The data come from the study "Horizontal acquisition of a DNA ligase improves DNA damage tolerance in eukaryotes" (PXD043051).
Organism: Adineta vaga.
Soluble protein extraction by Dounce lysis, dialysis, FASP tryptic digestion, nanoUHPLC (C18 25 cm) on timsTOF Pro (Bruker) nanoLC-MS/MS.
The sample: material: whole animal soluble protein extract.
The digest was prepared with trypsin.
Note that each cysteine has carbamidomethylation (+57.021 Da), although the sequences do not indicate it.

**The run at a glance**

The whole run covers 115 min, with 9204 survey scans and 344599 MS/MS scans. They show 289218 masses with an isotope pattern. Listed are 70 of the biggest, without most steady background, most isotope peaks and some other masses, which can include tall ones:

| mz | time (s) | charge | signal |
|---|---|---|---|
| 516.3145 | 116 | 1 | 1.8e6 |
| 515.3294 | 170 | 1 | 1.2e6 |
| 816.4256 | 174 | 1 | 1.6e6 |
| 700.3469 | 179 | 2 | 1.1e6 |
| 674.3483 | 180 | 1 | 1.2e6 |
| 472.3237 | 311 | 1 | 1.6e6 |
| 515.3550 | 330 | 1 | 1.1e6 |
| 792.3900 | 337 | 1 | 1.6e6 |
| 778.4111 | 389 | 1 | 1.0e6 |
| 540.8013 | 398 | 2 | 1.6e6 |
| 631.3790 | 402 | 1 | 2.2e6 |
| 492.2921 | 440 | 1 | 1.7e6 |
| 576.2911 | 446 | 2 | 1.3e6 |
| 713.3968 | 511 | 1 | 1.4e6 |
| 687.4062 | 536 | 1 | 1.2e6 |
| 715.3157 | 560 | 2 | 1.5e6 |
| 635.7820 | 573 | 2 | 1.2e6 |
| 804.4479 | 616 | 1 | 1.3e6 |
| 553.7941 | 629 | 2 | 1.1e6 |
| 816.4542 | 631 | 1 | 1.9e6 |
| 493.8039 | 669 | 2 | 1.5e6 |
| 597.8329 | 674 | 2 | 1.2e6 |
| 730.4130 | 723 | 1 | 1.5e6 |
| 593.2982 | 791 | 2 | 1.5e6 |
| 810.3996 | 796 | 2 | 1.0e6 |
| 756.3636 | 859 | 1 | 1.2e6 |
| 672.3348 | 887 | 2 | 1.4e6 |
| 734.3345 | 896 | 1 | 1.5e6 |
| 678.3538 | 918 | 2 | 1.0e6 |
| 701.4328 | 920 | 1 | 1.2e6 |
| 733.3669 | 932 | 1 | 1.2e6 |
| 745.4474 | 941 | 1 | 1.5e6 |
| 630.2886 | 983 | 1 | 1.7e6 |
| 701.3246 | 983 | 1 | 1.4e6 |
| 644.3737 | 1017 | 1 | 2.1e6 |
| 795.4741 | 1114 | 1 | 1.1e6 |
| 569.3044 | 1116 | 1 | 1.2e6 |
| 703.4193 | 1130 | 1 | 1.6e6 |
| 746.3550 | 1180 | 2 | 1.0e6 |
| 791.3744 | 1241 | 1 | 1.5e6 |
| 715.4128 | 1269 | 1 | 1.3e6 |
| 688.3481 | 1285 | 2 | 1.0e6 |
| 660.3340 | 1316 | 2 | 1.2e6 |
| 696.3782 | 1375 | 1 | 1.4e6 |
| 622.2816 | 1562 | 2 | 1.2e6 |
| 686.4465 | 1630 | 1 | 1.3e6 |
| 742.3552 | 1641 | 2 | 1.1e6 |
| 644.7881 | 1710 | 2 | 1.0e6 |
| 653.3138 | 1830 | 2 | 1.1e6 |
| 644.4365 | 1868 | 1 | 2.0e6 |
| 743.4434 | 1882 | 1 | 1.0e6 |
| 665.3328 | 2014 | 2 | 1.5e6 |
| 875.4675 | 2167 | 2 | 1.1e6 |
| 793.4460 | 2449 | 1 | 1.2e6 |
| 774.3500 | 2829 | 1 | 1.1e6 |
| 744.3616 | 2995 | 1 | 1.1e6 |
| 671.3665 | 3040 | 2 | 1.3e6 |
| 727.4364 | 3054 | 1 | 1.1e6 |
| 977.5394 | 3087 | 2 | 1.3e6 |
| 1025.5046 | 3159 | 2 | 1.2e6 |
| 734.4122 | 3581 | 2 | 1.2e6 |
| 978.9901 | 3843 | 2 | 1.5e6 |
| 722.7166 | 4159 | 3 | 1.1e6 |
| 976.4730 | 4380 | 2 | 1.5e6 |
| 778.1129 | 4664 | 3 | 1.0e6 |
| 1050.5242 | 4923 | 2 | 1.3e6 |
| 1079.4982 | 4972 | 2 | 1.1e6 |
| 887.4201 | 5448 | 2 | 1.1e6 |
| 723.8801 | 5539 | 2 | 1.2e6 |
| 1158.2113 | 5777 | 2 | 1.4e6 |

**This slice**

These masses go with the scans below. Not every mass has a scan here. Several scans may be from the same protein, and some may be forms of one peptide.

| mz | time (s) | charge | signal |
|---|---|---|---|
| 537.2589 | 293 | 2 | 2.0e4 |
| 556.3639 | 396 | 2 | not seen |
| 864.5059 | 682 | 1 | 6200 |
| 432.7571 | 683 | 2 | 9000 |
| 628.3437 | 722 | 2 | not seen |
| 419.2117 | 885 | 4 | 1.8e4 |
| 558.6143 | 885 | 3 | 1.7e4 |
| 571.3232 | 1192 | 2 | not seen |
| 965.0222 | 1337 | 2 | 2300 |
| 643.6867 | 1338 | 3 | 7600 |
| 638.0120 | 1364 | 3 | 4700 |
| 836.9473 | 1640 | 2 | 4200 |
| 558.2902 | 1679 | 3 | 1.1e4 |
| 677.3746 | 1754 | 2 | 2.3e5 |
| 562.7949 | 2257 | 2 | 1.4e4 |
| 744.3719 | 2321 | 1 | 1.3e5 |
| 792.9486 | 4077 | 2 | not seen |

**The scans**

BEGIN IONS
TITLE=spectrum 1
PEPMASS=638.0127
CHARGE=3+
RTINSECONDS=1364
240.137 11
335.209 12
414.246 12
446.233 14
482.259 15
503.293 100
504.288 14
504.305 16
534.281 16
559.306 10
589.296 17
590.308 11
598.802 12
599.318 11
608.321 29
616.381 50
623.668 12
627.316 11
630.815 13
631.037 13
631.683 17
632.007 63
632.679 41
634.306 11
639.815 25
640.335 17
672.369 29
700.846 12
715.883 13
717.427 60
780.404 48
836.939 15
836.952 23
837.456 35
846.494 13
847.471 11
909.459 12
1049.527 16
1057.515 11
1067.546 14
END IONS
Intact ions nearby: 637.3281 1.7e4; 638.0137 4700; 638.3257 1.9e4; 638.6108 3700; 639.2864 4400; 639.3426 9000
Leading candidate: [Gln->pyro-Glu]-QKIESKPDGTQTLTINR [99%]
From: Ig-like domain-containing protein (XAT740_LOCUS19647, A0A814QZZ7, Adineta ricciae)
Ions assigned: b2 (240.14), b3-H2O (335.21), y7-H2O²⁺ (414.25), b8-H2O²⁺ (446.23), b4 (482.26), y4 (503.29), b10²⁺ (534.28), b11-H2O²⁺ (589.30), y11-H2O²⁺ (599.32), y11²⁺ (608.32), y5 (616.38), precursor-H2O³⁺ (632.01), b12-H2O²⁺ (639.82), y12²⁺ (672.37), y13²⁺ (715.88), y6 (717.43), y14²⁺ (780.40), y15²⁺ (836.95), y15²⁺ isotope (837.46), b8 (909.46), b10-H2O (1049.53), b10 (1067.55)

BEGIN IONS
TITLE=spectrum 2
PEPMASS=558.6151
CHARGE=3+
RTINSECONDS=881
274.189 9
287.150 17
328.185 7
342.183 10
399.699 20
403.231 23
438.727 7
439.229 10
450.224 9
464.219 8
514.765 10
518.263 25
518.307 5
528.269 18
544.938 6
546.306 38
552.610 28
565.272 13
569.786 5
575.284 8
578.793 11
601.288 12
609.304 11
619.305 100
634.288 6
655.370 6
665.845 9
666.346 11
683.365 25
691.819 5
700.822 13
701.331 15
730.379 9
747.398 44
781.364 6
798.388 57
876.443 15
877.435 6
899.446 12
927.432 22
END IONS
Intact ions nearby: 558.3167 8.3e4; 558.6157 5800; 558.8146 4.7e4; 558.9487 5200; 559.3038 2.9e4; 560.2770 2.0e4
Leading candidate: FRIEHDEKTDEVR [99%]
From: Ig-like domain-containing protein (XAT740_LOCUS19647, A0A814QZZ7, Adineta ricciae)
Ions assigned: y2 (274.19), b2-NH3 (287.15), b5²⁺ (342.18), b6²⁺ (399.70), y3 (403.23), y7²⁺ (438.73), b7²⁺ (464.22), y4 (518.26), a4 (518.31), b8²⁺ (528.27), b4 (546.31), precursor-H2O³⁺ (552.61), b9-H2O²⁺ (569.79), b9²⁺ (578.79), y5-H2O (601.29), y5 (619.31), a5 (655.37), b5-NH3 (666.35), b5 (683.37), b11-H2O²⁺ (691.82), b11²⁺ (700.82), y6-NH3 (730.38), y6 (747.40), b6-NH3 (781.36), b6 (798.39), y7 (876.44), b7 (927.43)

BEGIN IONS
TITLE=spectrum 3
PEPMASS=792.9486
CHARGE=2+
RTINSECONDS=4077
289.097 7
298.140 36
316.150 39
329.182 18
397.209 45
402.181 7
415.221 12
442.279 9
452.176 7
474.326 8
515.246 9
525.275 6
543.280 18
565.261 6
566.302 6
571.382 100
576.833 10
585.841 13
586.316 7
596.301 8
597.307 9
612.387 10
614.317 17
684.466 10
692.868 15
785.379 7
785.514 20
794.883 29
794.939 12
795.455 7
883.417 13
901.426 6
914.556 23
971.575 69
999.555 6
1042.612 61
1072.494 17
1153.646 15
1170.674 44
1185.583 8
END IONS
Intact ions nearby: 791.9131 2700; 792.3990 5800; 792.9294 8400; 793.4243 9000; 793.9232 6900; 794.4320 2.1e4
Leading candidate: no confident match

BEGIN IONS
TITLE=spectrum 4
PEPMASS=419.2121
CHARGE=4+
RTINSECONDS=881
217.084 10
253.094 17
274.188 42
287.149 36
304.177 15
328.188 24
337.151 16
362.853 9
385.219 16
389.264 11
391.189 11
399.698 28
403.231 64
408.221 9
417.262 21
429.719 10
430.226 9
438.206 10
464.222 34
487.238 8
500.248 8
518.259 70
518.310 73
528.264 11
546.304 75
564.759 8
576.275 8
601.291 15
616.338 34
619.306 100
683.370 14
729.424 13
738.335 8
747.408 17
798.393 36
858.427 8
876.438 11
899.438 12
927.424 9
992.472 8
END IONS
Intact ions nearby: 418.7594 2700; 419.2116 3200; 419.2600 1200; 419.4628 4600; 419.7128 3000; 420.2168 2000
The same neutral mass as scan 2, in a different charge state and at about the same time. Recurring here: scan 2's b7²⁺, b8²⁺, y2, y3, y4, y5, y6 and y7.
Leading candidate: FRIEHDEKTDEVR [99%]
From: Ig-like domain-containing protein (XAT740_LOCUS19647, A0A814QZZ7, Adineta ricciae)
Ions assigned: int TD (217.08), int HD (253.09), y2 (274.19), b2-NH3 (287.15), b2 (304.18), y3-H2O (385.22), a3 (389.26), b6-NH3²⁺ (391.19), b6²⁺ (399.70), y3 (403.23), b3 (417.26), y7-H2O²⁺ (429.72), b7²⁺ (464.22), y8-H2O²⁺ (487.24), y4-H2O (500.25), y4 (518.26), a4 (518.31), b8²⁺ (528.26), b4 (546.30), y9²⁺ (564.76), y5-H2O (601.29), y5 (619.31), b5 (683.37), y6 (747.41), b6 (798.39), y7-H2O (858.43), y7 (876.44), a7 (899.44), b7 (927.42)

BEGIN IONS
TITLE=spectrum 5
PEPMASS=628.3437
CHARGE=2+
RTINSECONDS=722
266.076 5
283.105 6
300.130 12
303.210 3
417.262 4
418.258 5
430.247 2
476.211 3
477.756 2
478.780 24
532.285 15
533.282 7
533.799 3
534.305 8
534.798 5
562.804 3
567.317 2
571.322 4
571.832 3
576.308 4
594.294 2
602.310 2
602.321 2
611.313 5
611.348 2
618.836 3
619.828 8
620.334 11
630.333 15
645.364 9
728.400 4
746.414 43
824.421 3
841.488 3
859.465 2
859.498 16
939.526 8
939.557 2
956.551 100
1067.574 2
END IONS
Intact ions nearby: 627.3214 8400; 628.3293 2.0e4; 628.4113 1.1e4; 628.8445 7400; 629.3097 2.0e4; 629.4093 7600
Leading candidate: NGQPLTIDNKR [99%]
From: Ig-like domain-containing protein (XAT740_LOCUS19647, A0A814QZZ7, Adineta ricciae)
Ions assigned: b3-NH3 (283.11), b3 (300.13), y2 (303.21), y3 (417.26), y7²⁺ (430.25), y8²⁺ (478.78), y4 (532.29), y9-H2O²⁺ (533.80), y9-NH3²⁺ (534.31), y10-NH3²⁺ (562.80), y10²⁺ (571.32), b6-NH3 (594.29), b6 (611.31), precursor-NH3²⁺ (619.83), precursor-NH3²⁺ isotope (620.33), y5 (645.36), y6-H2O (728.40), y6 (746.41), y7-H2O (841.49), y7 (859.50), y8-NH3 (939.53), y8 (956.55), y9-NH3 (1067.57)

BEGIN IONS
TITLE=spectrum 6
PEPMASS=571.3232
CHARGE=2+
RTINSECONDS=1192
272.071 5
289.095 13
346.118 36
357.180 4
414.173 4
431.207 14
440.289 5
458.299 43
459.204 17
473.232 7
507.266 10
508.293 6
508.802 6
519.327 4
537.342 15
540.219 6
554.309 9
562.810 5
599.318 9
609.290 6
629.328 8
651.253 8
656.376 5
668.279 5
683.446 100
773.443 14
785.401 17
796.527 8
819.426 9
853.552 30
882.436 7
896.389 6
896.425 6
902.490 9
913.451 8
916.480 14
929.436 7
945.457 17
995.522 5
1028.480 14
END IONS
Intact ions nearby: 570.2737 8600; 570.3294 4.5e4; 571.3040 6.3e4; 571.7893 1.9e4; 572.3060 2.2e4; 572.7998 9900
Leading candidate: CQGIPKPTIK [99%]
From: Ig-like domain-containing protein (XAT740_LOCUS19647, A0A814QZZ7, Adineta ricciae)
Ions assigned: b2-NH3 (272.07), b2 (289.10), b3 (346.12), a4 (431.21), y4-H2O (440.29), y4 (458.30), b4 (459.20), int PKPTI (537.34), precursor-NH3²⁺ (562.81), y6 (683.45), y7 (796.53), y8 (853.55), b8 (882.44), b9 (995.52)

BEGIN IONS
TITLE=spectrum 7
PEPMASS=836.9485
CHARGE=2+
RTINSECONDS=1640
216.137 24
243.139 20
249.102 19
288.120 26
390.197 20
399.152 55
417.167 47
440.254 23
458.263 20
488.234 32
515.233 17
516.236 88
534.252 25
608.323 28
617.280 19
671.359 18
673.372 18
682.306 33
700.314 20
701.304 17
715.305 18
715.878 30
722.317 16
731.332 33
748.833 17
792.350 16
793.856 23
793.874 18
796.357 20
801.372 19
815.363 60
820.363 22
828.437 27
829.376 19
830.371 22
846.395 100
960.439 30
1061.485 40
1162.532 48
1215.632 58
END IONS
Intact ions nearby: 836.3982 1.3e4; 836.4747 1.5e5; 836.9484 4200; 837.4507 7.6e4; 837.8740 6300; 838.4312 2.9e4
Leading candidate: IESKPDGTQTLTINR [60%]; something unlisted [40%]
From: Ig-like domain-containing protein (XAT740_LOCUS19647, A0A814QZZ7, Adineta ricciae), if the peptide is right
Ions assigned: b4-H2O (440.25), b4 (458.26), y11²⁺ (608.32), y13²⁺ (715.88), precursor-NH3²⁺ (828.44), y11 (1215.63)

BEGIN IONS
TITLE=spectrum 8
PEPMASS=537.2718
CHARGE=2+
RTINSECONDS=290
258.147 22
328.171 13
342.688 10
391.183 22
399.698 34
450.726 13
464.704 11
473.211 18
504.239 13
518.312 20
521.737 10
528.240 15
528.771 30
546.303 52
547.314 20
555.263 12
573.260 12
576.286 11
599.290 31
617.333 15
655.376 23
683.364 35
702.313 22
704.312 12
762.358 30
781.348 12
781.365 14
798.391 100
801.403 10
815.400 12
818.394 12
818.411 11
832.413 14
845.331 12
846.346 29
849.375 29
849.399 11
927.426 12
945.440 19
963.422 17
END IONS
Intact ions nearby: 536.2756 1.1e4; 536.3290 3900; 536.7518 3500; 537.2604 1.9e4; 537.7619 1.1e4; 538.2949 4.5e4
Against scan 4, the neutral mass is about 600.29 Da lighter. Shared peaks include that scan's b4, b5, b6, b6²⁺ and b7.
Leading candidate: FRIEHDEK [50%]; something unlisted [50%]
From: Ig-like domain-containing protein (XAT740_LOCUS19647, A0A814QZZ7, Adineta ricciae), if the peptide is right
Ions assigned: y2-H2O (258.15), y3 (391.18), b6²⁺ (399.70), a4 (518.31), y4 (528.24), b4 (546.30), b5 (683.36), b6-NH3 (781.37), b6 (798.39), b7 (927.43)

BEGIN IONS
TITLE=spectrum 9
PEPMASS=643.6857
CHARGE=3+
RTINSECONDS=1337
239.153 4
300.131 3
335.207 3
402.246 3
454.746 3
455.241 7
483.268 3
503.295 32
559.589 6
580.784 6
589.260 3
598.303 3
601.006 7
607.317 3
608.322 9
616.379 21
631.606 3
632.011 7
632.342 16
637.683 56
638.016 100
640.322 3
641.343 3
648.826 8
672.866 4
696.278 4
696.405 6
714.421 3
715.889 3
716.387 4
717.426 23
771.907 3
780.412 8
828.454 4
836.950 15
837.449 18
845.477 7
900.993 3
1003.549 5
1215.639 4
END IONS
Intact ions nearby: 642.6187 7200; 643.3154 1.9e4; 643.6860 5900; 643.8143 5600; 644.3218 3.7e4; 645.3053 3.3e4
Against scan 1, this peptide measures about 17.02 Da heavier. The peaks in common include scan 1's y4, y5, y6, y11²⁺, y13²⁺, y14²⁺ and y15²⁺.
Leading candidate: QKIESKPDGTQTLTINR [99%]
From: Ig-like domain-containing protein (XAT740_LOCUS19647, A0A814QZZ7, Adineta ricciae)
Ions assigned: b2-H2O (239.15), y3 (402.25), b8-H2O²⁺ (454.75), b8-NH3²⁺ (455.24), y4 (503.30), b11-NH3²⁺ (598.30), y11²⁺ (608.32), y5 (616.38), precursor-H2O³⁺ (637.68), precursor-NH3³⁺ (638.02), b12-NH3²⁺ (648.83), b6-H2O (696.41), b6 (714.42), y13²⁺ (715.89), y13²⁺ isotope (716.39), y6 (717.43), y14-NH3²⁺ (771.91), y14²⁺ (780.41), y7-NH3 (828.45), y15²⁺ (836.95), y15²⁺ isotope (837.45), y7 (845.48), y16²⁺ (900.99), y9 (1003.55), y11 (1215.64)

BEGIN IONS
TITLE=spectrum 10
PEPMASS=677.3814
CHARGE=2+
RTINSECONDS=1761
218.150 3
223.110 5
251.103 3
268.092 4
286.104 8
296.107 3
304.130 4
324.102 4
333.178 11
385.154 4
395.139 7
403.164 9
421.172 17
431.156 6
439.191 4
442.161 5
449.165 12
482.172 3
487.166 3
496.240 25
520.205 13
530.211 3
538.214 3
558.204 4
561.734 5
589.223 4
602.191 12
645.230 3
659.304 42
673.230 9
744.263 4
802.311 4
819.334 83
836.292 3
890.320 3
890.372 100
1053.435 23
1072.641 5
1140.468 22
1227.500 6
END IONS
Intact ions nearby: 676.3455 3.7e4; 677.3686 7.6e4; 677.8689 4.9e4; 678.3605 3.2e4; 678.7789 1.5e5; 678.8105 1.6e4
Leading candidate: SGHPKPEITFLK [60%]; something unlisted [40%]
From: Ig-like domain-containing protein (XAT740_LOCUS19647, A0A814QZZ7, Adineta ricciae), if the peptide is right
Ions assigned: y9 (1072.64)

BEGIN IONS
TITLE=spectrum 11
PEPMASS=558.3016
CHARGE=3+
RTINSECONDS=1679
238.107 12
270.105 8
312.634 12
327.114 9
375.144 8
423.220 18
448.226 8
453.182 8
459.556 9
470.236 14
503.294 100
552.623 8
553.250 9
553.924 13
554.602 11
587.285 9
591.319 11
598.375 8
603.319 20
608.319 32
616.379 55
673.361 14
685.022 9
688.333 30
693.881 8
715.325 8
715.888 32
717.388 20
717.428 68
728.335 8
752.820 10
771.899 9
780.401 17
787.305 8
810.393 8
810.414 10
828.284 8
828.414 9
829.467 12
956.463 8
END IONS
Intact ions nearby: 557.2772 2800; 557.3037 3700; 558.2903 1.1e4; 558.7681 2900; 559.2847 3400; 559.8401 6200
Compared with scan 9, the neutral mass is about 256.15 Da lighter. The peaks in common include that scan's y4, y5, y6, y11²⁺, y13²⁺ and y14²⁺.
Leading candidate: IESKPDGTQTLTINR [99%]
From: Ig-like domain-containing protein (XAT740_LOCUS19647, A0A814QZZ7, Adineta ricciae)
Ions assigned: y4 (503.29), precursor-NH3³⁺ (552.62), y5-H2O (598.38), y11²⁺ (608.32), y5 (616.38), y13²⁺ (715.89), y6 (717.43), y14-NH3²⁺ (771.90), y14²⁺ (780.40), b8-H2O (810.39), b8 (828.41), b9 (956.46)

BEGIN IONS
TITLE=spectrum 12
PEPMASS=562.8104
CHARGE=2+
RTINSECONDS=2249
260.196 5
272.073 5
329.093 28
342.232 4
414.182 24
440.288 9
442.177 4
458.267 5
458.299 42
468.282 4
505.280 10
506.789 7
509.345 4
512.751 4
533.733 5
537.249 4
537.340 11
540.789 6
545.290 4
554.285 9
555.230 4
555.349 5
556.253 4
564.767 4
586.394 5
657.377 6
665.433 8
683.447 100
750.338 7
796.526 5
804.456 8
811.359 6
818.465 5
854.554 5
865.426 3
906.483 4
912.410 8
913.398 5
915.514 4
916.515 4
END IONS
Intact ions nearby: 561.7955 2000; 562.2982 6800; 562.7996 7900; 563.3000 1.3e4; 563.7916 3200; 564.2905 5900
Compared with scan 6, the neutral mass is about 17.03 Da lighter. Recurring here: scan 6's y4, y6 and y7. Shifted by that mass: that scan's b2 to 272.07, b3 to 329.09, b4 to 442.18, b8 to 865.43.
Leading candidate: CQ[Ammonia-loss]GIPKPTIK [75%]; something unlisted [25%]
From: Ig-like domain-containing protein (XAT740_LOCUS19647, A0A814QZZ7, Adineta ricciae), if the peptide is right
Ions assigned: y2 (260.20), b2 (272.07), b3 (329.09), y6²⁺ (342.23), a4 (414.18), y4-H2O (440.29), b4 (442.18), y4 (458.30), int PKPTI (537.34), y5 (586.39), y6-H2O (665.43), y6 (683.45), y7 (796.53), b8 (865.43)

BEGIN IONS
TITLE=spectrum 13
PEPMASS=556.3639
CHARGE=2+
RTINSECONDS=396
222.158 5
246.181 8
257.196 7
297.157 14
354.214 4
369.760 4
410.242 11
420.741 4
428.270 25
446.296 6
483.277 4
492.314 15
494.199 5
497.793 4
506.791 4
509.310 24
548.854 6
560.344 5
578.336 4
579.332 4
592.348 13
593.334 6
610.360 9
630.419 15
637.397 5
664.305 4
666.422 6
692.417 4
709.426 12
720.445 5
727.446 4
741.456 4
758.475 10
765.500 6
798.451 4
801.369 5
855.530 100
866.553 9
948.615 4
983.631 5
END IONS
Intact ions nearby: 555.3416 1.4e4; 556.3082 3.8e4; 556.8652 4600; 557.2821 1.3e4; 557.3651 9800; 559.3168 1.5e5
Leading candidate: KKPQALVTVK [99%]
From: Ig-like domain-containing protein (XAT740_LOCUS19647, A0A814QZZ7, Adineta ricciae)
Ions assigned: y2 (246.18), b2 (257.20), int PQA (297.16), int KPQ (354.21), int PQAL (410.24), y8²⁺ (428.27), y4 (446.30), y9²⁺ (492.31), int PQALV (509.31), int PQALVT (610.36), y6 (630.42), b6 (666.42), y7-NH3 (741.46), y7 (758.48), b7 (765.50), y8 (855.53), b8 (866.55), y9 (983.63)

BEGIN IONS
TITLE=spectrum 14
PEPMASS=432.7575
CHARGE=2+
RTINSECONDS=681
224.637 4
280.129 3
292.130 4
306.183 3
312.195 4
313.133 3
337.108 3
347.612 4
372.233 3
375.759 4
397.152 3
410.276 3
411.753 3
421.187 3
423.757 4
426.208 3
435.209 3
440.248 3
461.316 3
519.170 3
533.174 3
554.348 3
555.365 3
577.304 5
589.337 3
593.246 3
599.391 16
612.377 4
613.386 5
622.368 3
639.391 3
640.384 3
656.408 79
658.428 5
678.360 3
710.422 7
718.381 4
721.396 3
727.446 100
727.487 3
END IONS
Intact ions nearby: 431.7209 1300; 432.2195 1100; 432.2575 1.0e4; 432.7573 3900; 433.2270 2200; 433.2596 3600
Leading candidate: HAGPITLR [98%]
From: Ig-like domain-containing protein (XAT740_LOCUS19647, A0A814QZZ7, Adineta ricciae)
Ions assigned: precursor-H2O²⁺ (423.76), b6 (577.30), y5 (599.39), y6-NH3 (639.39), y6 (656.41), y7-NH3 (710.42), y7 (727.45)

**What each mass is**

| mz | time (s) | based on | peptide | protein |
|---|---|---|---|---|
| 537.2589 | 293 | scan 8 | FRIEHDEK (uncertain) | Ig-like domain-containing protein (A0A814QZZ7), if the peptide is right |
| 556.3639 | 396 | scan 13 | KKPQALVTVK | Ig-like domain-containing protein (A0A814QZZ7) |
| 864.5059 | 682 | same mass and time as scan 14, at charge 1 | HAGPITLR | Ig-like domain-containing protein (A0A814QZZ7) |
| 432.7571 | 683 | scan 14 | HAGPITLR | Ig-like domain-containing protein (A0A814QZZ7) |
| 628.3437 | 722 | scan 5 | NGQPLTIDNKR | Ig-like domain-containing protein (A0A814QZZ7) |
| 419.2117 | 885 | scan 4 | FRIEHDEKTDEVR | Ig-like domain-containing protein (A0A814QZZ7) |
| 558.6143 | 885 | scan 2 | FRIEHDEKTDEVR | Ig-like domain-containing protein (A0A814QZZ7) |
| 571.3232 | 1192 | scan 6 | CQGIPKPTIK | Ig-like domain-containing protein (A0A814QZZ7) |
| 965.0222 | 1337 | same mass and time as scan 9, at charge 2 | QKIESKPDGTQTLTINR | Ig-like domain-containing protein (A0A814QZZ7) |
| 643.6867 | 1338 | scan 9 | QKIESKPDGTQTLTINR | Ig-like domain-containing protein (A0A814QZZ7) |
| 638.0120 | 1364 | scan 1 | [Gln->pyro-Glu]-QKIESKPDGTQTLTINR | Ig-like domain-containing protein (A0A814QZZ7) |
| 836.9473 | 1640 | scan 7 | IESKPDGTQTLTINR (uncertain) | Ig-like domain-containing protein (A0A814QZZ7), if the peptide is right |
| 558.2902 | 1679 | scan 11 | IESKPDGTQTLTINR | Ig-like domain-containing protein (A0A814QZZ7) |
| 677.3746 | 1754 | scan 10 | SGHPKPEITFLK (uncertain) | Ig-like domain-containing protein (A0A814QZZ7), if the peptide is right |
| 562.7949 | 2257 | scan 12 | CQ[Ammonia-loss]GIPKPTIK (uncertain) | Ig-like domain-containing protein (A0A814QZZ7), if the peptide is right |
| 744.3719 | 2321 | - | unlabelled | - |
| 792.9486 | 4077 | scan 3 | unlabelled | - |

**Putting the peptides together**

- Scans 1, 2, 4, 5, 6, 9, 11, 13 and 14: 7 peptides of Ig-like domain-containing protein (XAT740_LOCUS19647, A0A814QZZ7, Adineta ricciae). These scans cover residues 4743-4755, 4815-4824, 4838-4854, 4922-4932, 5081-5090 and 5146-5153 of its 6079 residues. Scans 7, 8, 10 and 12 may belong here too.